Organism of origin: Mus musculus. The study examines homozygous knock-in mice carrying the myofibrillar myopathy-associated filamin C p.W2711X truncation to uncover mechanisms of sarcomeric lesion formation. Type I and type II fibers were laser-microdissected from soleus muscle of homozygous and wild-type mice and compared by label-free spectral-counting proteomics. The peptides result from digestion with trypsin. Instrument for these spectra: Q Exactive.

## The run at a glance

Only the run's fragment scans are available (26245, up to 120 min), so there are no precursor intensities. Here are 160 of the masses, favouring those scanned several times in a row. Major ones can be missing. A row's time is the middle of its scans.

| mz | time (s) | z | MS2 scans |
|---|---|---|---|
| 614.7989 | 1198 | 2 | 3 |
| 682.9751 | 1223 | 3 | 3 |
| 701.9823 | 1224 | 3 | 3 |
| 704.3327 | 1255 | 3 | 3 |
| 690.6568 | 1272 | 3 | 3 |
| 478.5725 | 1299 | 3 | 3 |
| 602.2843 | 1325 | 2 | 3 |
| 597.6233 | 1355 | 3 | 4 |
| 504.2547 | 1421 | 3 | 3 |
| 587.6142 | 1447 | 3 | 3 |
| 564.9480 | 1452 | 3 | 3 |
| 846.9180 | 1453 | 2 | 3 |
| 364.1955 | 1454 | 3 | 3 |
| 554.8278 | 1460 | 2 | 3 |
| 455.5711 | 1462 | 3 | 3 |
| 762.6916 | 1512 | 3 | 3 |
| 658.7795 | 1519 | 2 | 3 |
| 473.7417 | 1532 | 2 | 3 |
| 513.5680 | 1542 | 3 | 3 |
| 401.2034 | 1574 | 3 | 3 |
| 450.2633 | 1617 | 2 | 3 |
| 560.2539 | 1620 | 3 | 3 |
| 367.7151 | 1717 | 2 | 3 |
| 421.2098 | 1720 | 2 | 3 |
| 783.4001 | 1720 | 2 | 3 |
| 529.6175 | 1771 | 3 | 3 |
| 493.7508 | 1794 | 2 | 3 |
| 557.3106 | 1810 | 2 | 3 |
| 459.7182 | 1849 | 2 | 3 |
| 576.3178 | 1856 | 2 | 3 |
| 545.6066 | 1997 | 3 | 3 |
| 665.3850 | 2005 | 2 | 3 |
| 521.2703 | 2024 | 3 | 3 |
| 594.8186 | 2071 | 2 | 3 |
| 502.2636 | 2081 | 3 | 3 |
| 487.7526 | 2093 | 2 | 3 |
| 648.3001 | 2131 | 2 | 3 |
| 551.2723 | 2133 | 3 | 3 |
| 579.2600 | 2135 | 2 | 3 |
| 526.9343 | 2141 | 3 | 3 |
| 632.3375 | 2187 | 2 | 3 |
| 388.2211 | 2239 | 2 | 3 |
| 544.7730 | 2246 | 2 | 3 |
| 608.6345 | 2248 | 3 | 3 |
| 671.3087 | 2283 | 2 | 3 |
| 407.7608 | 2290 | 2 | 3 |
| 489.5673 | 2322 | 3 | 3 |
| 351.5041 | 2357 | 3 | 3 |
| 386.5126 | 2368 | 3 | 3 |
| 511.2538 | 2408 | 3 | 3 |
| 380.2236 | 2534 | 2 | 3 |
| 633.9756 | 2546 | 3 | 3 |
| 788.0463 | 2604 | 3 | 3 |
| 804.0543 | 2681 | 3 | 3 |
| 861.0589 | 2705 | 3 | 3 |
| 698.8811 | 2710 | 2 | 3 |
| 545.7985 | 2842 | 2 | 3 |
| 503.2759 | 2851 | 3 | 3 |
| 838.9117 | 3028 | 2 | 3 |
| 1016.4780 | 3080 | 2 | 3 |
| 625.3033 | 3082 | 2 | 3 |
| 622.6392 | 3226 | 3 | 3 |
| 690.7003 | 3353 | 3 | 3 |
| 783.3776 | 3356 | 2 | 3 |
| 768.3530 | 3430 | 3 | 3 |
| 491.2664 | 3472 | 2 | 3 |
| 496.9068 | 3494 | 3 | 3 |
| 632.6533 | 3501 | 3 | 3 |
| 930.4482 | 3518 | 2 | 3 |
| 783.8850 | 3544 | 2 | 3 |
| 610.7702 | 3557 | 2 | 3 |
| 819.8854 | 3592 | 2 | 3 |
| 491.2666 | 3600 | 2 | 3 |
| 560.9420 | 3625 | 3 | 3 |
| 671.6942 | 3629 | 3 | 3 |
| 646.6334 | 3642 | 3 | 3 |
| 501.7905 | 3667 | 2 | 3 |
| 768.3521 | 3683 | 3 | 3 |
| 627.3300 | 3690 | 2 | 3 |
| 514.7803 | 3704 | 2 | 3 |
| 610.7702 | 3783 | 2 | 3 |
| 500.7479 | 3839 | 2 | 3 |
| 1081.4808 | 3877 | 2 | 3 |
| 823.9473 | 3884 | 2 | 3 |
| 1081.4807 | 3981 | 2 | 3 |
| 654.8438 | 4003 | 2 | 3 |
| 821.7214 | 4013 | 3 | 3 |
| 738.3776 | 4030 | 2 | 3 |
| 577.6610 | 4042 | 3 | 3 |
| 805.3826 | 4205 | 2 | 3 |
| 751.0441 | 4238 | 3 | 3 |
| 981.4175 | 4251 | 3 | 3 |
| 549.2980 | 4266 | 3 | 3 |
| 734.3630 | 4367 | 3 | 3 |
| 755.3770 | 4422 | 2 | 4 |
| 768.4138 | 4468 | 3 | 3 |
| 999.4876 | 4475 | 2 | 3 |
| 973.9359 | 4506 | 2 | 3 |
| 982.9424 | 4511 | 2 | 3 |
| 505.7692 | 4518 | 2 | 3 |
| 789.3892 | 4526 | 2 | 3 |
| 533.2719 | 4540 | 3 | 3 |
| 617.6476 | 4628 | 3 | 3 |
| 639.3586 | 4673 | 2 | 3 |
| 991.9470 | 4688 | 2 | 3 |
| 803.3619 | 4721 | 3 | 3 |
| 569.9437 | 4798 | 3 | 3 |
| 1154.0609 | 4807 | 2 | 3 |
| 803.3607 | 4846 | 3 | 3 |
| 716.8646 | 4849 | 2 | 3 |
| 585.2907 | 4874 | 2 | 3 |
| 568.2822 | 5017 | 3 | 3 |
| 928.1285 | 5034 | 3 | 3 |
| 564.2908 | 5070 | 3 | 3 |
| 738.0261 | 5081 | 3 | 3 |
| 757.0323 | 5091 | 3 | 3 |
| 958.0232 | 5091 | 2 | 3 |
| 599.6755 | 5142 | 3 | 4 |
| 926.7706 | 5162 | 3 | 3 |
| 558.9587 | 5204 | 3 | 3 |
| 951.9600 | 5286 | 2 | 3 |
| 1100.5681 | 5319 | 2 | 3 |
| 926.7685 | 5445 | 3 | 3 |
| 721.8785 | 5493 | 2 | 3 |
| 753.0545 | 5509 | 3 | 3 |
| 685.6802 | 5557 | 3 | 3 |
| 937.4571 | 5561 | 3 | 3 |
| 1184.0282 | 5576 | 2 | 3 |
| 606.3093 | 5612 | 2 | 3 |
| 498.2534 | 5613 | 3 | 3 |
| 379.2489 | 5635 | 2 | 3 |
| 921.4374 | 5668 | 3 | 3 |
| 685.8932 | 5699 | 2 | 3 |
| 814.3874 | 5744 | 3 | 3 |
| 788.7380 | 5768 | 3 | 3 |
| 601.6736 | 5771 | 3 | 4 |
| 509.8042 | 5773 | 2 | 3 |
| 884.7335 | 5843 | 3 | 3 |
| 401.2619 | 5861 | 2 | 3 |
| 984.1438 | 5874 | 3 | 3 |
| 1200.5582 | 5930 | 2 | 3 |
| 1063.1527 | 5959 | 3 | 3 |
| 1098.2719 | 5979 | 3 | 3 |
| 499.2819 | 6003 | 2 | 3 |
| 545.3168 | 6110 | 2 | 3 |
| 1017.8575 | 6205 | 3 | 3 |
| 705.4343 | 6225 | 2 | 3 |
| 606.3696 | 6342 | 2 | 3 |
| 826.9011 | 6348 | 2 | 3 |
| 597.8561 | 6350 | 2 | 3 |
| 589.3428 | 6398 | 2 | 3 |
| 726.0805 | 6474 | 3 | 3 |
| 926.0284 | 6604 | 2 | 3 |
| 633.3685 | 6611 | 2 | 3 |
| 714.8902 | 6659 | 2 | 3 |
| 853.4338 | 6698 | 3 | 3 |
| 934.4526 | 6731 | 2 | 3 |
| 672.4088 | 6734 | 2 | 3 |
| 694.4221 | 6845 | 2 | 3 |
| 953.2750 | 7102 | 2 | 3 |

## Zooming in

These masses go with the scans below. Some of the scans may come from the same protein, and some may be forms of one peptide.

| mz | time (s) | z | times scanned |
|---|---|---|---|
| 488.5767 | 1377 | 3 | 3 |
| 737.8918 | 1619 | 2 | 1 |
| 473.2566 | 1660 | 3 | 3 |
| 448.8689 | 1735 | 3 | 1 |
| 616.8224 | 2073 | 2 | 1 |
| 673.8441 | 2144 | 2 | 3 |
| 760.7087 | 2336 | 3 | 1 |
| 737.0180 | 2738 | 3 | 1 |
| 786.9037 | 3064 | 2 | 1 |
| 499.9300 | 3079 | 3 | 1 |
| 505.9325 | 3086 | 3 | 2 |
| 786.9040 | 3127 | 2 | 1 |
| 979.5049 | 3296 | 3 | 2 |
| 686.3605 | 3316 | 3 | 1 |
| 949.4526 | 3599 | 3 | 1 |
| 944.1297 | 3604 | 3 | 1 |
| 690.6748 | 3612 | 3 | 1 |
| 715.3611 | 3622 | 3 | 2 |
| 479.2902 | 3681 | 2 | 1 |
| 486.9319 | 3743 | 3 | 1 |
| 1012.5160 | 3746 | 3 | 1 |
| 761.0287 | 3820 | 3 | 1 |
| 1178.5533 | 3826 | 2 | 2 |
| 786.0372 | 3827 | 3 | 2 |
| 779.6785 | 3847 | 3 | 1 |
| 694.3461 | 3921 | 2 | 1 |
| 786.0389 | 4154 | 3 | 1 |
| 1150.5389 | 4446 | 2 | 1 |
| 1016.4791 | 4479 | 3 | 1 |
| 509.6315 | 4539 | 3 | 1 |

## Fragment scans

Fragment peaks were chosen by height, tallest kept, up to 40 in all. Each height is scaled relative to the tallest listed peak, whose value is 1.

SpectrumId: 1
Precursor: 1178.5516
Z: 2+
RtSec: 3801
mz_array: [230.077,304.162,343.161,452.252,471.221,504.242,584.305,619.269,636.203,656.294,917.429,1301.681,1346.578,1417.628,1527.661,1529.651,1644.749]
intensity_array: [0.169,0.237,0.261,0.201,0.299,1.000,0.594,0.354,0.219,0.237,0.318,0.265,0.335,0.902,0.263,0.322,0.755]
Leading candidate: NDLQLQVQAE[Carbamidomethyl]QDNLADAEER
Confidence: about even, 40%
Close rivals: NDLQLQVQAEQD[Carbamidomethyl]NLADAEER, less likely, 30%; something unlisted, less likely, 30%
The doubt is over which residue is modified.
Source protein: Myosin-7 (Myh7, Q91Z83), if the peptide is right
Explained peaks, taking the likeliest candidate:
504.242	y4
1417.628	y12
1644.749	y14
584.305	b5
619.269	y5
1346.578	y11
917.429	y8
471.221	b4
1527.661	y13-18
343.161	b3
304.162	y2
230.077	b2

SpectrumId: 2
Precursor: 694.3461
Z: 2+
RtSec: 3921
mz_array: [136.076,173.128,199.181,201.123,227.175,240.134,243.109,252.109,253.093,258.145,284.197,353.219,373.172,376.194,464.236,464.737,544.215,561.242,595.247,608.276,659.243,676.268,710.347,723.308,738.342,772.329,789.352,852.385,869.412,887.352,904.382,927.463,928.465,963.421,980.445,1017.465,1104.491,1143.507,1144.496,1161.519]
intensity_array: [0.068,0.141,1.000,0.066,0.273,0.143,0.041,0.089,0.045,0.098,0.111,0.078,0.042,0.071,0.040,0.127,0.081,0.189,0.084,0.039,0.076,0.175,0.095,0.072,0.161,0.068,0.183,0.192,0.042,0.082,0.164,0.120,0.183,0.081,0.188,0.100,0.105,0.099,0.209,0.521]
Leading candidate: LLGSLDIDHNQY
Confidence: almost certain, 99%
Source protein: Myosin-7 (Myh7, Q91Z83) (or a close relative)
Explained peaks:
199.181	a2
1161.519	y10
227.175	b2
1144.496	y10-17
561.242	y4
789.352	y6
676.268	y5
904.382	y7
240.134	int(LGS-18)
173.128	int(SL-28)
284.197	b3
1104.491	y9
1017.465	y8
1143.507	y10-18
258.145	int(LGS)
252.109	int(HN)
887.352	y7-17
544.215	y4-17
353.219	b4-18
659.243	y5-17
136.076	imm(Y)
772.329	y6-17
201.123	int(SL)
253.093	int(DH)
373.172	int(GSLD)
243.109	int(NQ)

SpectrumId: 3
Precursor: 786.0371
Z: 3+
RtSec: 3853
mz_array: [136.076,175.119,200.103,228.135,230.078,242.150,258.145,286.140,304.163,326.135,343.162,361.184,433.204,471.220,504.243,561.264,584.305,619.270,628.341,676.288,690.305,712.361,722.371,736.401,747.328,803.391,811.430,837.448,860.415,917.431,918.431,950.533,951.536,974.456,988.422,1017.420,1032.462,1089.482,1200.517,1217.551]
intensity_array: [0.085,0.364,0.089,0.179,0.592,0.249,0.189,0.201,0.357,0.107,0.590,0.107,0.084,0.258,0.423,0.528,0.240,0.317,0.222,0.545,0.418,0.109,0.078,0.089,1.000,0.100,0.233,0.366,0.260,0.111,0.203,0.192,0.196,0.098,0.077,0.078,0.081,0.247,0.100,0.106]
Leading candidate: NDLQLQVQAEQDNLAD[Carbamidomethyl]AEER
Confidence: about even, 50%
Close rivals: NDLQLQVQAEQDNLADAE[Carbamidomethyl]ER, less likely, 10%; NDLQLQVQAEQD[Carbamidomethyl]NLADAEER, less likely, 5%; NDLQLQVQAEQDNLADAEE[Carbamidomethyl]R, less likely, 5%; something unlisted, less likely, 30%
The doubt is over which residue is modified.
Source protein: Myosin-7 (Myh7, Q91Z83), if the peptide is right
Explained peaks, taking the likeliest candidate:
747.328	y6
230.078	b2
343.162	b3
676.288	y5
504.243	y4
175.119	y1
304.163	y2
860.415	y7
471.220	b4
242.150	int(LQ)
1089.482	y9
584.305	b5
811.430	b7
228.135	int(QV)
712.361	b6
326.135	b3-17
1217.551	y10
1200.517	y10-17
974.456	y8
200.103	int(QA)
433.204	y3

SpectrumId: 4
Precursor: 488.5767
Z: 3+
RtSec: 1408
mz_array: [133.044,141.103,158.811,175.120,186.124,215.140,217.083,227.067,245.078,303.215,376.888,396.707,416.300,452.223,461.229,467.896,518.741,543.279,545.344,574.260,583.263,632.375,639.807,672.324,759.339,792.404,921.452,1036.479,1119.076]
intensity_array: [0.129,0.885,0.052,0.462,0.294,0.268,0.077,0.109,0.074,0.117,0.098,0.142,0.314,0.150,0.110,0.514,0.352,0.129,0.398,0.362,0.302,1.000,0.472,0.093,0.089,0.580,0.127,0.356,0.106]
Leading candidate: [Carbamidomethyl]-KLEDEC[Carbamidomethyl]SELKR
Confidence: highly likely, 90%
Source protein: Myosin-7 (Myh7, Q91Z83)
Explained peaks:
632.375	y5
141.103	b2-18^2
792.404	y6
639.807	y10^2
175.120	y1
545.344	y4
574.260	y9-18^2
1036.479	y8
518.741	y8^2
416.300	y3
583.263	y9^2
186.124	b1
452.223	y7-18^2
396.707	y6^2
543.279	b4
133.044	imm(C(cam))
921.452	y7
303.215	y2
461.229	y7^2
227.067	int(ED-18)
672.324	b5
217.083	int(SE)
245.078	int(ED)

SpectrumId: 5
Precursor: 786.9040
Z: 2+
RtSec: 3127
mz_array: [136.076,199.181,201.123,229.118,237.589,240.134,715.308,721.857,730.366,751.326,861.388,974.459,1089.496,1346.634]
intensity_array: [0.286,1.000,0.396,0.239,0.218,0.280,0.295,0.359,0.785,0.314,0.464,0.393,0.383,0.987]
Leading candidate: LLGSLDIDH[Carbamidomethyl]NQYK
Confidence: less likely, 35%
Close rivals: LLGSLDID[Carbamidomethyl]HNQYK, less likely, 5%; something unlisted, about even, 60%
The doubt is over which residue is modified.
Source protein: Myosin-7 (Myh7, Q91Z83) (or a close relative), if the peptide is right
Explained peaks, taking the likeliest candidate:
199.181	a2
1346.634	y11
730.366	y12^2
861.388	y6
201.123	int(SL)
974.459	y7
1089.496	y8
721.857	y12-17^2
136.076	imm(Y)
229.118	int(LD)

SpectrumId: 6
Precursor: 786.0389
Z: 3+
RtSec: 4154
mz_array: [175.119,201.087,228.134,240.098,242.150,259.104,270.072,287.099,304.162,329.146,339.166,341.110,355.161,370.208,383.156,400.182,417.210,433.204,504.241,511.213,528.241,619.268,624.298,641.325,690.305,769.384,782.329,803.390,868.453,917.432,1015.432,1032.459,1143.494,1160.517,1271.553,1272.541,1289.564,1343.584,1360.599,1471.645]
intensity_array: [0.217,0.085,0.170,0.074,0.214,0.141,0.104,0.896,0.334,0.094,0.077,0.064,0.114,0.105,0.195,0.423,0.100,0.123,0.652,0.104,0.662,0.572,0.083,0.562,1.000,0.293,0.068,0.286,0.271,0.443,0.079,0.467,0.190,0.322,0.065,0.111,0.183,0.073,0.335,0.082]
Leading candidate: [Carbamidomethyl]-NDLQLQVQAEQDNLADAEER
Confidence: more likely than not, 65%
Close rivals: ND[Carbamidomethyl]LQLQVQAEQDNLADAEER, less likely, 5%; something unlisted, less likely, 30%
The doubt is over which residue is modified.
Source protein: Myosin-7 (Myh7, Q91Z83), if the peptide is right
Explained peaks, taking the likeliest candidate:
690.305	y6
287.099	b2
528.241	b4
504.241	y4
619.268	y5
641.325	b5
1032.459	y9
917.432	y8
400.182	b3
1360.599	y12
304.162	y2
1160.517	y10
769.384	b6
803.390	y7
868.453	b7
175.119	y1
242.150	int(LQ)
383.156	b3-17
1143.494	y10-17
1289.564	y11
228.134	int(QV)
259.104	a2
433.204	y3
1272.541	y11-17
370.208	int(QLQ)
270.072	b2-17
511.213	b4-17
329.146	int(QAE)
201.087	int(AE)
624.298	b5-17
1015.432	y9-17
1271.553	y11-18

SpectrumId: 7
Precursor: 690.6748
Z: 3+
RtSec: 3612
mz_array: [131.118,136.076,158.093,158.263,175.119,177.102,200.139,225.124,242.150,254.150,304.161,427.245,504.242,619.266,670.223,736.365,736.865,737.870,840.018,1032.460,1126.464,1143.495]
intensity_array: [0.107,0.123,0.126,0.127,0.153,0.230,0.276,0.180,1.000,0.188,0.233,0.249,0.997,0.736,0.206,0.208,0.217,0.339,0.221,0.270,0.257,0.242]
Leading candidate: LQLQVQAEQDNLADAEER
Confidence: highly likely, 90%
Source protein: Myosin-7 (Myh7, Q91Z83)
Explained peaks:
242.150	b2
504.242	y4
619.266	y5
1032.460	y9
1143.495	y10-17
304.161	y2
225.124	b2-17
175.119	y1
158.093	y1-17

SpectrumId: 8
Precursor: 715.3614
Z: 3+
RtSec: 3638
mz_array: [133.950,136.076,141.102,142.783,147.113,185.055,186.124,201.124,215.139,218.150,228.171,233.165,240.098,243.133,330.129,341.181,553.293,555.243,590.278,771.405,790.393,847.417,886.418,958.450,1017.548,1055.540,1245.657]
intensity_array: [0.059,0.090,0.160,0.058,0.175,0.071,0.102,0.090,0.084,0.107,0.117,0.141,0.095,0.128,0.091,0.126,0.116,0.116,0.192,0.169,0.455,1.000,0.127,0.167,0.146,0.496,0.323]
Leading candidate: VKLEQQVDDLEGSLEQE[Carbamidomethyl]K
Confidence: less likely, 20%
Close rivals: VKLEQQVDDLEGSLE[Carbamidomethyl]QEK, less likely, 20%; something unlisted, about even, 60%
The doubt is over which residue is modified.
Source protein: Myosin-7 (Myh7, Q91Z83) (or a close relative), if the peptide is right
Explained peaks, taking the likeliest candidate:
847.417	y7
1055.540	b9
790.393	y6
590.278	y4
147.113	y1
958.450	y8-18
243.133	int(LE)
228.171	b2
330.129	int(VDD)
201.124	int(SL)
215.139	int(LE-28)

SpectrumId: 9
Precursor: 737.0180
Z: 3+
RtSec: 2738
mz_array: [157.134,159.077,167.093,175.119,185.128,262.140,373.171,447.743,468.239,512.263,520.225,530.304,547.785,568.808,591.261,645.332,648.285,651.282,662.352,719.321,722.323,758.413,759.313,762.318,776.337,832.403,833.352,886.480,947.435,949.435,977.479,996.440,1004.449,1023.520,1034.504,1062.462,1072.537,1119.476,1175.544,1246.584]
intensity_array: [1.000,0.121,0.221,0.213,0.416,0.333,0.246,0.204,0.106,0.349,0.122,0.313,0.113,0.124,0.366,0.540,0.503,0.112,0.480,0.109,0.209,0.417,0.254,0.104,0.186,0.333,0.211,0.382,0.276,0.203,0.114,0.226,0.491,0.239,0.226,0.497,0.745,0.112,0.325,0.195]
Leading candidate: ALQEAH[Carbamidomethyl]QQALDDLQAEEDK
Confidence: about even, 55%
Close rivals: ALQE[Carbamidomethyl]AHQQALDDLQAEEDK, less likely, 10%; something unlisted, less likely, 35%
The doubt is over which residue is modified.
Source protein: Myosin-7 (Myh7, Q91Z83) (or a close relative), if the peptide is right
Explained peaks, taking the likeliest candidate:
157.134	a2
1062.462	y9
1004.449	y17-17^2
185.128	b2
591.261	y5
832.403	y7
262.140	y2
1175.544	y10
947.435	y8
373.171	y3-18
1034.504	b9
1246.584	y11
520.225	y4
719.321	y6

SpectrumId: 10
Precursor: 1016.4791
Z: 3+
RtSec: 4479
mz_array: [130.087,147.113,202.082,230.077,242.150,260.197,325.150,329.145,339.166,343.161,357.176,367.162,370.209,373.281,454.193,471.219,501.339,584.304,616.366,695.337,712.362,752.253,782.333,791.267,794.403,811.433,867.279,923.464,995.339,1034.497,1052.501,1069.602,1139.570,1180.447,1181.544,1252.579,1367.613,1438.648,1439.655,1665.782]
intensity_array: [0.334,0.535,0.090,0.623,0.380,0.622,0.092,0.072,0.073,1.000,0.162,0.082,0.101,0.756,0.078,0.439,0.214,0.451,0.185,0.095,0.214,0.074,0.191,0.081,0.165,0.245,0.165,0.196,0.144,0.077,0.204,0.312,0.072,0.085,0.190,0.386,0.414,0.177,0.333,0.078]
Leading candidate: NDLQLQVQAEQDNLADAEERC[Trioxidation]DQLIK
Confidence: highly likely, 85%
Close rivals: something unlisted, less likely, 15%
Source protein: Myosin-7 (Myh7, Q91Z83)
Explained peaks:
343.161	b3
373.281	y3
230.077	b2
260.197	y2
147.113	y1
584.304	b5
471.219	b4
1367.613	y11
1252.579	y10
242.150	int(LQ)
130.087	y1-17
811.433	b7
501.339	y4
712.362	b6
1052.501	y8
923.464	y7
1181.544	y9
616.366	y5
1438.648	y12
794.403	b7-17
357.176	int(DLQ)
370.209	int(QLQ)
695.337	b6-17
325.150	b3-18
202.082	a2
454.193	b4-17
1665.782	y14
1034.497	y8-18
1139.570	b10
329.145	int(QAE)

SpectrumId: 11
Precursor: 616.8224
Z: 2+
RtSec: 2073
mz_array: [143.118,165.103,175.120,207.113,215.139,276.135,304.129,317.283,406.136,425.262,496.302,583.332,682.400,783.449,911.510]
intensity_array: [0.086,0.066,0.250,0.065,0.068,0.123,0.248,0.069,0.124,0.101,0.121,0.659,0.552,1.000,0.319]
Leading candidate: SSFQTVSALHR
Confidence: almost certain, 99%
Source protein: Myosin-7 (Myh7, Q91Z83) (or a close relative)
Explained peaks:
783.449	y7
583.332	y5
682.400	y6
911.510	y8
175.120	y1
304.129	b3-18
276.135	int(FQ)
496.302	y4
425.262	y3

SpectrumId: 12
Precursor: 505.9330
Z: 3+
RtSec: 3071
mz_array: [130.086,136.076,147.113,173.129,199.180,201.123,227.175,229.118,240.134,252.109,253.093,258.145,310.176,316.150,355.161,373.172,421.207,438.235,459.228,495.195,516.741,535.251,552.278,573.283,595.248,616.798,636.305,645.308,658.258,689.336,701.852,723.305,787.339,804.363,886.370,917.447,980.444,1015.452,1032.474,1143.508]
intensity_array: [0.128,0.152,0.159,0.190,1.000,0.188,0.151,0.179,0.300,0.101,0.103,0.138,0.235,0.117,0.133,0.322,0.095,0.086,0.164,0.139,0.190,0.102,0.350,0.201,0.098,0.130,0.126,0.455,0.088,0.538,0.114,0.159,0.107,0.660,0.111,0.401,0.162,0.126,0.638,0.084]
Compared with scan 2, the neutral mass is about 128.10 Da heavier. Shared peaks include that scan's b2. Shifted by that mass: scan 2's y4 to 689.336 (y5 here), y5 to 804.363 (y6 here), y6 to 917.447 (y7 here), y7 to 1032.474 (y8 here).
Leading candidate: LLGSLDIDHNQYK
Confidence: almost certain, 99%
Source protein: Myosin-7 (Myh7, Q91Z83) (or a close relative)
Explained peaks:
199.180	a2
804.363	y6
1032.474	y8
689.336	y5
645.308	y11^2
917.447	y7
552.278	y4
373.172	int(GSLD)
240.134	int(LGS-18)
310.176	y2
573.283	y9^2
516.741	y8^2
173.129	int(SL-28)
201.123	int(SL)
229.118	int(LD)
459.228	y7^2
147.113	y1
136.076	imm(Y)
227.175	b2
495.195	int(DHNQ)
258.145	int(LGS)
616.798	y10^2
130.086	y1-17
636.305	y11-18^2
1015.452	y8-17
316.150	int(SLD)
701.852	y12^2
787.339	y6-17
253.093	int(DH)
535.251	y4-17
252.109	int(HN)
421.207	y3-17
438.235	y3

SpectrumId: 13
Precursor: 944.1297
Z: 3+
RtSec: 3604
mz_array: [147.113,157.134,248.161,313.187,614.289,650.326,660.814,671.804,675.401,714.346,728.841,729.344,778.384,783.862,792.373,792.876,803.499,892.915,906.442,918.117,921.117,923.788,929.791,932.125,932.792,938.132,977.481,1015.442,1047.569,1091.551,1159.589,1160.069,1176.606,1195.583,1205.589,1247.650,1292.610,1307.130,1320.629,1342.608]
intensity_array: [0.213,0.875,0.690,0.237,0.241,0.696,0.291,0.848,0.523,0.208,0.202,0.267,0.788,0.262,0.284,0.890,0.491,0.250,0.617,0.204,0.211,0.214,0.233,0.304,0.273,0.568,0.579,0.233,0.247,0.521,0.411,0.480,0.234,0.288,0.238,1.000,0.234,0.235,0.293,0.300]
Leading candidate: ALQEAHQQALDDLQAEEDKVNTLTK with a sodium ion in place of a proton (+21.982 Da); the site is not settled
Confidence: highly likely, 90%
Source protein: Myosin-7 (Myh7, Q91Z83) (or a close relative)
Explained peaks:
1247.650	y11
157.134	a2
671.804	b12^2
778.384	b7
650.326	b6
248.161	y2
906.442	b8
977.481	b9
938.132	parent-18^3
675.401	y6
803.499	y7
1159.589	y10-17
1342.608	b12
792.373	b14^2
783.862	b14-17^2
1047.569	y9
614.289	b11^2
313.187	b3
1176.606	y10
147.113	y1

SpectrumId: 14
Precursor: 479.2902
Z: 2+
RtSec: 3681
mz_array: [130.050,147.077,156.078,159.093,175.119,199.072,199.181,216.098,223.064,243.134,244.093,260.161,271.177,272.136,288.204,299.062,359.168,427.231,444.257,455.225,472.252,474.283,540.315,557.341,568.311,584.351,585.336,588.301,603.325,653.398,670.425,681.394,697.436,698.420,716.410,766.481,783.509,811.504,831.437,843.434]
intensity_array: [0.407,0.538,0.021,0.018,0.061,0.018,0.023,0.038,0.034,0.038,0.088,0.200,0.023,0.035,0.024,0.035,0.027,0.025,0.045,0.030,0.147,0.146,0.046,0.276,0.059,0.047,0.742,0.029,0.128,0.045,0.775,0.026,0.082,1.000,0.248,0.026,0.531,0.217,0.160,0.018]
Leading candidate: RDSLLIIQ
Confidence: almost certain, 99%
Source protein: Myosin-7 (Myh7, Q91Z83)
Explained peaks:
698.420	b6
670.425	a6
585.336	b5
147.077	y1
783.509	a7
130.050	y1-17
557.341	a5
811.504	b7
260.161	y2
472.252	b4
568.311	b5-17
444.257	a4
243.134	y2-17
272.136	b2
455.225	b4-17
359.168	b3
681.394	b6-17

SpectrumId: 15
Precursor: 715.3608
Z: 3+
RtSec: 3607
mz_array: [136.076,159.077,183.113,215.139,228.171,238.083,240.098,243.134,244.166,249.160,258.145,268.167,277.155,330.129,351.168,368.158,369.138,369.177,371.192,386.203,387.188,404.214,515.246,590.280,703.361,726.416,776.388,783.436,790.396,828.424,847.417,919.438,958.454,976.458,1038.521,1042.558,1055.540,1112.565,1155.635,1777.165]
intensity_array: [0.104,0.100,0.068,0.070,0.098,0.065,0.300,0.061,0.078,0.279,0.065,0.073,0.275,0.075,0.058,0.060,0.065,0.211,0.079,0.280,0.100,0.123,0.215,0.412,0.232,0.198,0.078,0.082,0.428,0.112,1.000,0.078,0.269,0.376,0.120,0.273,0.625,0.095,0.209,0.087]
Leading candidate: VKLEQQVDDLEGSLE[Carbamidomethyl]QEK
Confidence: more likely than not, 75%
Close rivals: something unlisted, less likely, 25%
Source protein: Myosin-7 (Myh7, Q91Z83) (or a close relative), if the peptide is right
Explained peaks:
847.417	y7
1055.540	b9
790.396	y6
590.280	y4
976.458	y8
386.203	y3-18
958.454	y8-18
703.361	y5
515.246	int(SLE[Carbamidomethyl]Q)
726.416	b6
404.214	y3
1038.521	b9-17
387.188	y3-17
228.171	b2
371.192	int(LEQ)
330.129	int(VDD)
215.139	int(LE-28)
258.145	y2-18
243.134	int(LE)

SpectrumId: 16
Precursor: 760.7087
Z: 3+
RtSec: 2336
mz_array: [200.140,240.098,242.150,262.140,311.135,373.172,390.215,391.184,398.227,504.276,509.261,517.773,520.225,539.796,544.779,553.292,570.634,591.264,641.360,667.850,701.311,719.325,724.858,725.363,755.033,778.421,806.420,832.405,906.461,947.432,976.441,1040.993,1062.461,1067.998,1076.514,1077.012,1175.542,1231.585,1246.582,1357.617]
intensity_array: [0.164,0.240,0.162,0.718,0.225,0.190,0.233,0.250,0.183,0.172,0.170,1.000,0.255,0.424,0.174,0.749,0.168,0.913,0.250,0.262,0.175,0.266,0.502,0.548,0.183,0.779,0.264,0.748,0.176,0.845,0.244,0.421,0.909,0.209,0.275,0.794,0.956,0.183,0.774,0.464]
Leading candidate: KALQEAHQQALDDLQAEEDK
Confidence: almost certain, 99%
Source protein: Myosin-7 (Myh7, Q91Z83) (or a close relative)
Explained peaks:
517.773	b9^2
1175.542	y10
591.264	y5
1062.461	y9
947.432	y8
778.421	b7
1246.582	y11
553.292	b10^2
832.405	y7
262.140	y2
725.363	b13^2 isotope
724.858	b13^2
1357.617	y12-17
1040.993	y18^2
1076.514	y19^2
719.325	y6
520.225	y4
391.184	y3
641.360	b6
1067.998	y19-17^2
373.172	y3-18
755.033	parent-17^3
701.311	y6-18
544.779	b10-17^2
509.261	b9-17^2
200.140	b2
242.150	int(LQ)

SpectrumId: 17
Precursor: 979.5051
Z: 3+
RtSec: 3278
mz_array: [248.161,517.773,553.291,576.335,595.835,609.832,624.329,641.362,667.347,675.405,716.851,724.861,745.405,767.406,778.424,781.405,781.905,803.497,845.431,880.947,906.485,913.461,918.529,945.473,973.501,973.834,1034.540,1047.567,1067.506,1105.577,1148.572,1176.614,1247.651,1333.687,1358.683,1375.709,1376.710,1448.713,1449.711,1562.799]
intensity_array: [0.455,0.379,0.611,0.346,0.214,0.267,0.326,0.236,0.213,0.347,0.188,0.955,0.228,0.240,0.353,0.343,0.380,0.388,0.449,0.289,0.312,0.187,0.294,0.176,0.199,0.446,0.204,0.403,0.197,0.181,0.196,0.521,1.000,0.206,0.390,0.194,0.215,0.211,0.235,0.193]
Against scan 16, this peptide measures about 656.39 Da heavier. Shared peaks include scan 16's b6, b7, b9^2, b10^2 and b13^2. Shifted by that mass: scan 16's y2 to 918.529 (y8 here), y3 to 1047.567 (y9 here), y4 to 1176.614 (y10 here), y5 to 1247.651 (y11 here), y6 to 1375.709 (y12 here).
Leading candidate: KALQEAHQQALDDLQAEEDKVNTLTK
Confidence: almost certain, 99%
Source protein: Myosin-7 (Myh7, Q91Z83) (or a close relative)
Explained peaks:
1247.651	y11
724.861	b13^2
553.291	b10^2
1176.614	y10
248.161	y2
845.431	b15^2
973.834	parent-17^3
1047.567	y9
1358.683	y12-17
803.497	y7
781.905	b14^2 isotope
517.773	b9^2
778.424	b7
675.405	y6
576.335	y5
781.405	b14^2
624.329	y11^2
906.485	b8
918.529	y8
880.947	b16^2
609.832	b11^2
641.362	b6
1449.711	b13 isotope
1376.710	y12 isotope
667.347	b12^2
1448.713	b13
1333.687	b12
1034.540	b9
973.501	parent-18^3
1067.506	b19^2
1148.572	y20^2
1375.709	y12
1105.577	b10
945.473	b17^2

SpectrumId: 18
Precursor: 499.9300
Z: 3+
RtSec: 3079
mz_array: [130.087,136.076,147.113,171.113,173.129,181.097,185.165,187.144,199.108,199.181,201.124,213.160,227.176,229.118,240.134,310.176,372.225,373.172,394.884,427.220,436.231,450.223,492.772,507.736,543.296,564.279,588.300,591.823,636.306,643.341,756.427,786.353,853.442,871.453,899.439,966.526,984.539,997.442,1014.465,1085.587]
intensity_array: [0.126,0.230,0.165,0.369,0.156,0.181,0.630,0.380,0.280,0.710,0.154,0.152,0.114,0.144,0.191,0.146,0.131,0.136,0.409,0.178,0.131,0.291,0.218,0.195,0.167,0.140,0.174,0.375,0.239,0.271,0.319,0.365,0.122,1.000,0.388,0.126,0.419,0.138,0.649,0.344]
Relative to scan 12, this peptide measures about 18.01 Da lighter. Recurring here: that scan's b2, y1 and y2. Moved by the same mass, divided by the ion's charge: scan 12's y6 to 786.353, y7 to 899.439, y7^2 to 450.223, y8 to 1014.465, y8^2 to 507.736.
Leading candidate: LLGSLDID[Dehydrated]HNQYK
Confidence: highly likely, 85%
Close rivals: something unlisted, less likely, 15%
Source protein: Myosin-7 (Myh7, Q91Z83) (or a close relative)
Explained peaks:
199.181	a2
1014.465	y8
899.439	y7
786.353	y6
450.223	y7^2
636.306	y11^2
136.076	imm(Y)
507.736	y8^2
147.113	y1
310.176	y2
564.279	y9^2
997.442	y8-17
373.172	int(GSLD)
130.087	y1-17
227.176	b2

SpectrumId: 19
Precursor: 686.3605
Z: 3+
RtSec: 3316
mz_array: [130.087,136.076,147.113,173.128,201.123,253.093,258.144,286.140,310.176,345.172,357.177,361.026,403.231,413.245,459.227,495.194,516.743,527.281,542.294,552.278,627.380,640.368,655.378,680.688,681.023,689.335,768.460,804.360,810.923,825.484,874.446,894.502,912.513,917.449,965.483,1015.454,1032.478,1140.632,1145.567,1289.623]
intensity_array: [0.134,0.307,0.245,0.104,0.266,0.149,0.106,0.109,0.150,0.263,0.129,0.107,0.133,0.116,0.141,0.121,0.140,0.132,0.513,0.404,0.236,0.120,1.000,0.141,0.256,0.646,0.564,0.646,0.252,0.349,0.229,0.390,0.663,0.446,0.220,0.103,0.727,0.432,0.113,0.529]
Leading candidate: [Formyl]-KGAEKLLGSLDIDHNQYK
Confidence: about even, 45%
Close rivals: KGAEK[Formyl]LLGSLDIDHNQYK, about even, 40%; something unlisted, less likely, 15%
The doubt is over which residue is modified.
Source protein: Myosin-7 (Myh7, Q91Z83) (or a close relative)
Explained peaks, taking the likeliest candidate:
655.378	b6
1032.478	y8
912.513	b9
689.335	y5
804.360	y6
768.460	b7
1289.623	y11
542.294	b5
917.449	y7
1140.632	b11
552.278	y4
894.502	b9-18
825.484	b8
136.076	imm(Y)
201.123	int(SL)
345.172	y5^2
681.023	parent-17^3 isotope
147.113	y1
627.380	a6
874.446	b16^2
310.176	y2
253.093	int(DH)
680.688	parent-17^3
459.227	y7^2
516.743	y8^2
130.087	y1-17
495.194	int(DHNQ)
413.245	b8^2
1145.567	y9
258.144	int(EK)
173.128	int(SL-28)
1015.454	y8-17

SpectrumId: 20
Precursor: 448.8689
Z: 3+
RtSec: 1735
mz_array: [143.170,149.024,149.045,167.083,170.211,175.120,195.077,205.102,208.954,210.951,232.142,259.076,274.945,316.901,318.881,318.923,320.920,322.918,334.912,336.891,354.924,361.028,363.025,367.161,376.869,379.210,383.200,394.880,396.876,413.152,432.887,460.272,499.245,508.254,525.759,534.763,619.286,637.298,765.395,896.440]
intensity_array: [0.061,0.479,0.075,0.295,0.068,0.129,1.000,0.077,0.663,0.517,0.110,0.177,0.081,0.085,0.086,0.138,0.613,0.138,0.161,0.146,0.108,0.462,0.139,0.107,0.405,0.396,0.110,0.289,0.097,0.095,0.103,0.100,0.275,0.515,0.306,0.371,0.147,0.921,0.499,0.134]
Leading candidate: EM[Oxidation]ATMKEEFGR
Confidence: almost certain, 99%
Source protein: Myosin-7 (Myh7, Q91Z83)
Explained peaks:
637.298	y5
508.254	y4
765.395	y6
379.210	y3
534.763	y9^2
525.759	y9-18^2
499.245	y8^2
259.076	b2-18
619.286	y5-18
896.440	y7
175.120	y1
232.142	y2
383.200	y6^2

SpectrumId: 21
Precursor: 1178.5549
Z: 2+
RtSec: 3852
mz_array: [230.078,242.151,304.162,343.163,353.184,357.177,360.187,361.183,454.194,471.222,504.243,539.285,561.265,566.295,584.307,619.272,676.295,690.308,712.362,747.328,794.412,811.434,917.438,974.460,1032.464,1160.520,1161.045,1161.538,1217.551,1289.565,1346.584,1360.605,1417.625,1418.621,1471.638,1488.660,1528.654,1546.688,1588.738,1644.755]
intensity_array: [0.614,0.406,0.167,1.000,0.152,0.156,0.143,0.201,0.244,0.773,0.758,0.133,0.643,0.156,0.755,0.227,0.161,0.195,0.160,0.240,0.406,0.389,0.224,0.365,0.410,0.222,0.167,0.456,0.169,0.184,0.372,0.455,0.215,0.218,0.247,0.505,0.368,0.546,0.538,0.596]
Compared with scan 7, this peptide measures about 286.09 Da heavier. The peaks in common include scan 7's y2, y4, y5 and y9.
Leading candidate: NDLQLQVQAE[Carbamidomethyl]QDNLADAEER
Confidence: about even, 60%
Close rivals: something unlisted, about even, 40%
Source protein: Myosin-7 (Myh7, Q91Z83), if the peptide is right
Explained peaks:
343.163	b3
471.222	b4
504.243	y4
584.307	b5
230.078	b2
1644.755	y14
1032.464	y9
242.151	int(LQ)
794.412	b7-17
811.434	b7
1346.584	y11
1528.654	y13-17
454.194	b4-17
619.272	y5
917.438	y8
1160.520	y10
1418.621	y12 isotope
1417.625	y12
690.308	y6
304.162	y2
712.362	b6
357.177	int(DLQ)
566.295	b5-18

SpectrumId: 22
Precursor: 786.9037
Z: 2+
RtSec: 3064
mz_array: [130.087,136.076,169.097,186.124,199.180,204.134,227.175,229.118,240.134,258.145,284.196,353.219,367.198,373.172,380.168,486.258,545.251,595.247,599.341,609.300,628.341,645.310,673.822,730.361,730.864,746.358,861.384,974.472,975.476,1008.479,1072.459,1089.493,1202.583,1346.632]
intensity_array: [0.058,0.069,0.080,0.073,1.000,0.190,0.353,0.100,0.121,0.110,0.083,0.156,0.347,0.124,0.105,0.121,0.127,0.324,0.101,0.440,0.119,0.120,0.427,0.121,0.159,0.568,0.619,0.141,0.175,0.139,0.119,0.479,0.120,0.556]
Leading candidate: unassigned

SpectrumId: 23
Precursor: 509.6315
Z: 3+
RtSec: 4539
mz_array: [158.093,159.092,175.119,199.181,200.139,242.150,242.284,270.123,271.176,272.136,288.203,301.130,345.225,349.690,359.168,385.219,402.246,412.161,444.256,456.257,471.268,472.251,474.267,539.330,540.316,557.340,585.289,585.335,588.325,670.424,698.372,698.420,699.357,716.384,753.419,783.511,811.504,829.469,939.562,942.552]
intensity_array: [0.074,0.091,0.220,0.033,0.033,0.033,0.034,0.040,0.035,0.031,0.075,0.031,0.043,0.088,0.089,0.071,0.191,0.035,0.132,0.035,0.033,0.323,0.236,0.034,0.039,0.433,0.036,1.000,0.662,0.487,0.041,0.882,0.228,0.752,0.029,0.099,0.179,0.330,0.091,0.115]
Compared with scan 14, the neutral mass is about 569.31 Da heavier. Recurring here: scan 14's b2, b3, b4, b5, b6 and b7. Shifted by that mass: that scan's y1 to 716.384 (y5 here), y2 to 829.469 (y6 here).
Leading candidate: RDSLLIIQWNIR
Confidence: almost certain, 99%
Source protein: Myosin-7 (Myh7, Q91Z83)
Explained peaks:
585.335	b5
698.420	b6
716.384	y5
588.325	y4
670.424	a6
557.340	a5
829.469	y6
472.251	b4
699.357	y5-17
175.119	y1
402.246	y3
811.504	b7
444.256	a4
942.552	y7
783.511	a7
939.562	b8
159.092	imm(W)
359.168	b3
288.203	y2
158.093	y1-17
385.219	y3-17
271.176	y2-17
242.150	int(IQ)
272.136	b2
301.130	int(WN)

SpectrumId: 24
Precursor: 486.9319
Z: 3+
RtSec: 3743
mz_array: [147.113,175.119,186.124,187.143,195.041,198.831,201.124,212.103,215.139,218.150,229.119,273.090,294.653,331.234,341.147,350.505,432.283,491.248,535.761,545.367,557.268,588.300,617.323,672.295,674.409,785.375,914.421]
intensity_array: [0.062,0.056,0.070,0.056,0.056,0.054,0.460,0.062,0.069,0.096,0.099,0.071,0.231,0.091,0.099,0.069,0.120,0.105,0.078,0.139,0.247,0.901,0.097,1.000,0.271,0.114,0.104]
Leading candidate: [Carbamidomethyl]-RDIDDLELTLAK
Confidence: more likely than not, 65%
Close rivals: something unlisted, less likely, 35%
Source protein: Myosin-7 (Myh7, Q91Z83), if the peptide is right
Explained peaks:
672.295	b5
201.124	y2-17
674.409	y6
557.268	b4
545.367	y5
432.283	y4
785.375	b6
914.421	b7
229.119	int(DI)
218.150	y2
331.234	y3
215.139	int(LT)
147.113	y1
187.143	int(LT-28)

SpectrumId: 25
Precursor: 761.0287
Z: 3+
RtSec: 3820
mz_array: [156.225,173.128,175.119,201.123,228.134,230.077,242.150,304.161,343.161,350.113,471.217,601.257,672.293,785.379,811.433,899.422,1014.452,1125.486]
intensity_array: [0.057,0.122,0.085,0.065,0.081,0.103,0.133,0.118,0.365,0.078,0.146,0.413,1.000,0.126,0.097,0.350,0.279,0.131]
Compared with scan 10, this peptide measures about 766.35 Da lighter. Recurring here: scan 10's b2, b3, b4 and b7. Moved by the same mass: that scan's y11 to 601.257 (y5 here), y12 to 672.293 (y6 here), y14 to 899.422 (y8 here).
Leading candidate: NDLQLQVQAEQDNLAD[Dehydrated]AEER
Confidence: more likely than not, 75%
Close rivals: NDLQLQVQAEQDNLADAE[Dehydrated]ER, less likely, 15%; something unlisted, less likely, 10%
The doubt is over which residue is modified.
Source protein: Myosin-7 (Myh7, Q91Z83)
Explained peaks, taking the likeliest candidate:
672.293	y6
601.257	y5
343.161	b3
899.422	y8
1014.452	y9
471.217	b4
242.150	int(LQ)
1125.486	y10-17
785.379	y7
304.161	y2
230.077	b2
811.433	b7
175.119	y1
228.134	int(QV)

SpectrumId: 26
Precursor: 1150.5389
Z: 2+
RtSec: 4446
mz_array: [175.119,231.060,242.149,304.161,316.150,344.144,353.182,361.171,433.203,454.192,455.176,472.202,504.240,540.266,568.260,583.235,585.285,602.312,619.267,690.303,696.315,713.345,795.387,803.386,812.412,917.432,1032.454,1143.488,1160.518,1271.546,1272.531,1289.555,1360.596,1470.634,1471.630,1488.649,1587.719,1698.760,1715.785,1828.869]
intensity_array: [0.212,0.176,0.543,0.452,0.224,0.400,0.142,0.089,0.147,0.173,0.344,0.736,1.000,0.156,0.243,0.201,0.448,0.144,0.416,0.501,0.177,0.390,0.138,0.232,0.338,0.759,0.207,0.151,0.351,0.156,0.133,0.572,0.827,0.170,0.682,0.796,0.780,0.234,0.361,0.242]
Against scan 7, the neutral mass is about 230.06 Da heavier. The peaks in common include scan 7's y1, y2, y4, y5 and y9. Shifted by that mass: that scan's b2 to 472.202 (b4 here).
Leading candidate: N[Deamidated]DLQLQVQAEQDNLADAEER
Confidence: highly likely, 95%
Source protein: Myosin-7 (Myh7, Q91Z83)
Explained peaks:
504.240	y4
1360.596	y12
1488.649	y13
1587.719	y14
917.432	y8
472.202	b4
1471.630	y13-17
1289.555	y11
242.149	int(LQ)
690.303	y6
304.161	y2
585.285	b5
619.267	y5
344.144	b3
713.345	b6
1715.785	y15
1160.518	y10
455.176	b4-17
812.412	b7
568.260	b5-17
1828.869	y16
1698.760	y15-17
803.386	y7
316.150	a3
175.119	y1
1032.454	y9
696.315	b6-17
231.060	b2
454.192	b4-18
1470.634	y13-18
1271.546	y11-18
1143.488	y10-17
433.203	y3
795.387	b7-17
1272.531	y11-17

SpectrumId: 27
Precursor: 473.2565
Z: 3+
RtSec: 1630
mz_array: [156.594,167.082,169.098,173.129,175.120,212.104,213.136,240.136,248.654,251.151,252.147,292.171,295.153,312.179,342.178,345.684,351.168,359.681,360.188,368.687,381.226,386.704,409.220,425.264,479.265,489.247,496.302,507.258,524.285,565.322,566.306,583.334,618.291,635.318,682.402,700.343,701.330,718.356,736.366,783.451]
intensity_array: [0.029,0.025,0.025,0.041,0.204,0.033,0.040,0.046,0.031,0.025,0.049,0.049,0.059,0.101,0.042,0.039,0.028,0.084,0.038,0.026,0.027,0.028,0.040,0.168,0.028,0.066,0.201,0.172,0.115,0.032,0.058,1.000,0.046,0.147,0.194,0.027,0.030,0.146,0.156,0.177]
Relative to scan 11, the neutral mass is about 185.12 Da heavier. Shared peaks include that scan's y1, y3, y4, y5, y6 and y7.
Leading candidate: KGSSFQTVSALHR
Confidence: almost certain, 99%
Source protein: Myosin-7 (Myh7, Q91Z83) (or a close relative)
Explained peaks:
583.334	y5
175.120	y1
496.302	y4
682.402	y6
783.451	y7
507.258	b5
425.264	y3
736.366	b7
635.318	b6
718.356	b7-18
312.179	y2
359.681	b7-18^2
489.247	b5-18
295.153	y2-17
566.306	y5-17
292.171	y5^2
618.291	b6-17
342.178	b4-18
213.136	y3^2
409.220	b8-18^2
360.188	b4
565.322	y5-18
248.654	y4^2
156.594	y2^2
479.265	a5
368.687	b7^2
169.098	b2-17
251.151	int(LH)

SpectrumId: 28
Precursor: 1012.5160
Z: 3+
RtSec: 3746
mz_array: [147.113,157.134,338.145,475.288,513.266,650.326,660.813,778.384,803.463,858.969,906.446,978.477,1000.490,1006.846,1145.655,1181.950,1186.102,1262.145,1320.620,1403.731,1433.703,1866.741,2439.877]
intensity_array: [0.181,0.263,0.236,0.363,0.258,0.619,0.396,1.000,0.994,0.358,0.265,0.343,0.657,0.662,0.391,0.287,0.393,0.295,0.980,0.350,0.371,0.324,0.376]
Leading candidate: ALQEAHQQALDDLQAEEDKVNTLTK[Formyl]AK
Confidence: about even, 40%
Close rivals: something unlisted, about even, 60%
Source protein: Myosin-7 (Myh7, Q91Z83), if the peptide is right
Explained peaks:
778.384	b7
803.463	y7
1320.620	b12
1006.846	parent-17^3
650.326	b6
660.813	b12^2
1145.655	y10
1433.703	b13
475.288	y4
1403.731	y12
1262.145	y22^2
906.446	b8
157.134	a2
513.266	b5
338.145	int(EAH)
147.113	y1

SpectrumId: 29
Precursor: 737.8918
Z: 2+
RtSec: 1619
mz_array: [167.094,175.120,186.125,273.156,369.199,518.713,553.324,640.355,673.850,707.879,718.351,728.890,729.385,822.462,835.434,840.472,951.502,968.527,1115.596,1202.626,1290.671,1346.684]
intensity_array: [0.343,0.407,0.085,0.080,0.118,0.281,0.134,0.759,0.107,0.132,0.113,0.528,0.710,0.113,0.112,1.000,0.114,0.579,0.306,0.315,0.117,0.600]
Compared with scan 27, this peptide measures about 57.02 Da heavier. Shared peaks include that scan's y1. Shifted by that mass: scan 27's y2 to 369.199, y4 to 553.324, y5 to 640.355, y7 to 840.472.
Leading candidate: KGSSFQTVSALH[Carbamidomethyl]R
Confidence: highly likely, 90%
Source protein: Myosin-7 (Myh7, Q91Z83) (or a close relative)
Explained peaks:
840.472	y7
640.355	y5
729.385	parent-17^2
1346.684	y12
968.527	y8
728.890	parent-18^2
175.120	y1
1202.626	y10
1115.596	y9
553.324	y4
369.199	y2
951.502	y8-17
718.351	b7-18
822.462	y7-18
835.434	b8
673.850	y12^2
186.125	b2
273.156	b3

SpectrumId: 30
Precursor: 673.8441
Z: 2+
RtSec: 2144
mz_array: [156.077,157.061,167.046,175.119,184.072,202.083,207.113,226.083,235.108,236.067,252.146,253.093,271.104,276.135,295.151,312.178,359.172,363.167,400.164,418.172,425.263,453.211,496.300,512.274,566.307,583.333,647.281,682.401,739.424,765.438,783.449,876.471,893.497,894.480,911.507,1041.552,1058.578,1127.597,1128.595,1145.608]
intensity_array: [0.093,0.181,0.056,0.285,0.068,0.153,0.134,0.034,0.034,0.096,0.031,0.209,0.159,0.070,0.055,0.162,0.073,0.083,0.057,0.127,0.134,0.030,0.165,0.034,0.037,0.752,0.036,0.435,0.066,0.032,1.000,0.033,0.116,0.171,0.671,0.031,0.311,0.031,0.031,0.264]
Relative to scan 27, this peptide measures about 71.07 Da lighter. Recurring here: scan 27's y1, y2, y3, y4, y5, y6 and y7.
Leading candidate: [Carbamidomethyl]-GSSFQTVSALHR
Confidence: more likely than not, 75%
Close rivals: something unlisted, less likely, 25%
Source protein: Myosin-7 (Myh7, Q91Z83) (or a close relative), if the peptide is right
Explained peaks:
783.449	y7
583.333	y5
911.507	y8
682.401	y6
1058.578	y9
175.119	y1
1145.608	y10
894.480	y8-17
496.300	y4
312.178	y2
271.104	b3-18
202.083	b2
207.113	int(SF-28)
425.263	y3
418.172	b4-18
893.497	y8-18
363.167	int(SFQ)
276.135	int(FQ)
184.072	b2-18
295.151	y2-17
566.307	y5-17
647.281	b6-18
235.108	int(SF)
765.438	y7-18
1128.595	y10-18 isotope
1041.552	y9-17
1127.597	y10-18

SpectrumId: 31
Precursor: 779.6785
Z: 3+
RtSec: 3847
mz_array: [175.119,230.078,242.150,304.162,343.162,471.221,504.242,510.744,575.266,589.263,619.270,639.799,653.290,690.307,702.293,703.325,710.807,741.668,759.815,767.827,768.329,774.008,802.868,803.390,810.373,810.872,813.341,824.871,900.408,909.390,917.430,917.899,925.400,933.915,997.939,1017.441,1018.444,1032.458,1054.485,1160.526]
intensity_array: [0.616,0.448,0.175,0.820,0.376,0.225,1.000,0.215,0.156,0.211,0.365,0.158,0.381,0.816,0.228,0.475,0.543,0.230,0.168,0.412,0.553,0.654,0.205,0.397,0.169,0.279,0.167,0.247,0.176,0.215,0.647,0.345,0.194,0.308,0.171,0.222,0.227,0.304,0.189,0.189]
Compared with scan 26, this peptide measures about 36.95 Da heavier. Shared peaks include scan 26's y2, y4, y5, y6, y7, y8, y9 and y10.
Leading candidate: NDLQLQVQAEQDNLADAEER, carrying a calcium ion in place of two protons (+37.947 Da) at an undetermined site
Confidence: highly likely, 90%
Source protein: Myosin-7 (Myh7, Q91Z83)
Explained peaks:
504.242	y4
304.162	y2
690.307	y6
774.008	parent-17^3
917.430	y8
175.119	y1
703.325	y18^3
230.078	b2
803.390	y7
343.162	b3
619.270	y5
933.915	y16^2
1032.458	y9
741.668	y19^3
471.221	b4
925.400	y16-17^2
1054.485	y18^2
1160.526	y10
900.408	y8-17
242.150	int(LQ)
997.939	y17^2
813.341	y14^2

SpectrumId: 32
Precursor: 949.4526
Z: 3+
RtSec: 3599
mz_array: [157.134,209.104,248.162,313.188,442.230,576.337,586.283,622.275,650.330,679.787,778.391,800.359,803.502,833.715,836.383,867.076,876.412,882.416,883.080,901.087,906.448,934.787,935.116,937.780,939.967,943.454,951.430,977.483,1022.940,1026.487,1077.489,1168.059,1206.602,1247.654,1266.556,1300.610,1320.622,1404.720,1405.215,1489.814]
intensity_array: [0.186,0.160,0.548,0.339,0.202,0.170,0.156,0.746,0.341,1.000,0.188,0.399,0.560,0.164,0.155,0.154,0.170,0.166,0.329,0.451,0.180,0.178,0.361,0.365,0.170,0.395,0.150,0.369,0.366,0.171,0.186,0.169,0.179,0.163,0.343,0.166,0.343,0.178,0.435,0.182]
Against scan 13, the neutral mass is about 15.97 Da heavier. Shared peaks include that scan's b3, b6, b7, b8, b9, y2, y7 and y11. Shifted by that mass, divided by the ion's charge: scan 13's b11^2 to 622.275, b12^2 to 679.787, b14^2 to 800.359.
Leading candidate: ALQEAHQQALDDLQAEEDKVNTLTK and a calcium ion in place of two protons (+37.947 Da), position not fixed by the fragments
Confidence: highly likely, 90%
Source protein: Myosin-7 (Myh7, Q91Z83) (or a close relative)
Explained peaks:
679.787	b12^2
622.275	b11^2
803.502	y7
248.162	y2
800.359	b14^2
943.454	parent-18^3
977.483	b9
650.330	b6
313.188	b3
442.230	b4
778.391	b7
157.134	a2
1077.489	b19-18^2
906.448	b8
1026.487	y18-17^2
576.337	y5
1247.654	y11
209.104	int(AH)

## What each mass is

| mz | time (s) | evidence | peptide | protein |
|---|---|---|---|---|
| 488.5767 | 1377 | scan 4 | [Carbamidomethyl]-KLEDEC[Carbamidomethyl]SELKR | Myh7 |
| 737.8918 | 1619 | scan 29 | KGSSFQTVSALH[Carbamidomethyl]R | Myh7 (or a close relative) |
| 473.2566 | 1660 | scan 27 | KGSSFQTVSALHR | Myh7 (or a close relative) |
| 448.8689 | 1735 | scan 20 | EM[Oxidation]ATMKEEFGR | Myh7 |
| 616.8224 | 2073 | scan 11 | SSFQTVSALHR | Myh7 (or a close relative) |
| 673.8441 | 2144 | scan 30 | [Carbamidomethyl]-GSSFQTVSALHR (uncertain) | Myh7 (or a close relative), if the peptide is right |
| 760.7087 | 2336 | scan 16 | KALQEAHQQALDDLQAEEDK | Myh7 (or a close relative) |
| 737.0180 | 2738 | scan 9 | ALQEAH[Carbamidomethyl]QQALDDLQAEEDK (uncertain) | Myh7 (or a close relative), if the peptide is right |
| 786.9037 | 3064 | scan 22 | unknown | - |
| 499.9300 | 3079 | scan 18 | LLGSLDID[Dehydrated]HNQYK | Myh7 (or a close relative) |
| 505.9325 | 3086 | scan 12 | LLGSLDIDHNQYK | Myh7 (or a close relative) |
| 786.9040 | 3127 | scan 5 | LLGSLDIDH[Carbamidomethyl]NQYK (only a guess) | Myh7 (or a close relative), if the peptide is right |
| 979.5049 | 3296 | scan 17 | KALQEAHQQALDDLQAEEDKVNTLTK | Myh7 (or a close relative) |
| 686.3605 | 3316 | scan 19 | [Formyl]-KGAEKLLGSLDIDHNQYK (site uncertain) | Myh7 (or a close relative) |
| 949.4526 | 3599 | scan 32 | ALQEAHQQALDDLQAEEDKVNTLTK + a calcium ion in place of two protons (+37.947 Da) (site open) | Myh7 (or a close relative) |
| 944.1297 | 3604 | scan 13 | ALQEAHQQALDDLQAEEDKVNTLTK, carrying a sodium ion in place of a proton (+21.982 Da) at an undetermined site | Myh7 (or a close relative) |
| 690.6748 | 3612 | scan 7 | LQLQVQAEQDNLADAEER | Myh7 |
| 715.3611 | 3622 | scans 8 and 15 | VKLEQQVDDLEGSLE[Carbamidomethyl]QEK (uncertain) | Myh7 (or a close relative), if the peptide is right |
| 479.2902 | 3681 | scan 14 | RDSLLIIQ | Myh7 |
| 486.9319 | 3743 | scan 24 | [Carbamidomethyl]-RDIDDLELTLAK (uncertain) | Myh7, if the peptide is right |
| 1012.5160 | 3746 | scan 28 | ALQEAHQQALDDLQAEEDKVNTLTK[Formyl]AK (only a guess) | Myh7, if the peptide is right |
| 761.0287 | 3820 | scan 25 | NDLQLQVQAEQDNLAD[Dehydrated]AEER (site uncertain) | Myh7 |
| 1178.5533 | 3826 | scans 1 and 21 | NDLQLQVQAE[Carbamidomethyl]QDNLADAEER (uncertain) | Myh7, if the peptide is right |
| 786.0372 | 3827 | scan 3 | NDLQLQVQAEQDNLAD[Carbamidomethyl]AEER (only a guess) | Myh7, if the peptide is right |
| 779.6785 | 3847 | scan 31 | NDLQLQVQAEQDNLADAEER, carrying a calcium ion in place of two protons (+37.947 Da) at an undetermined site | Myh7 |
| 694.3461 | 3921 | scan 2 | LLGSLDIDHNQY | Myh7 (or a close relative) |
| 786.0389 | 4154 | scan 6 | [Carbamidomethyl]-NDLQLQVQAEQDNLADAEER (uncertain) | Myh7, if the peptide is right |
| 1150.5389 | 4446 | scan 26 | N[Deamidated]DLQLQVQAEQDNLADAEER | Myh7 |
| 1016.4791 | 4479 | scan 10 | NDLQLQVQAEQDNLADAEERC[Trioxidation]DQLIK | Myh7 |
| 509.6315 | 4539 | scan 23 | RDSLLIIQWNIR | Myh7 |

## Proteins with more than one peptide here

- Scans 2, 4, 7, 10, 11, 12, 13, 14, 16, 17, 18, 19, 20, 23, 25, 26, 27, 29, 31 and 32: 15 peptides of Myosin-7 (Myh7, Q91Z83). These scans cover residues 640-652, 740-757, 808-819, 848-858, 885-910, 942-952 and 997-1022 of its 1935 residues. 8 of the peptides could also come from a close relative. Scans 1, 3, 5, 6, 8, 9, 15, 21, 24, 28 and 30 may belong here too.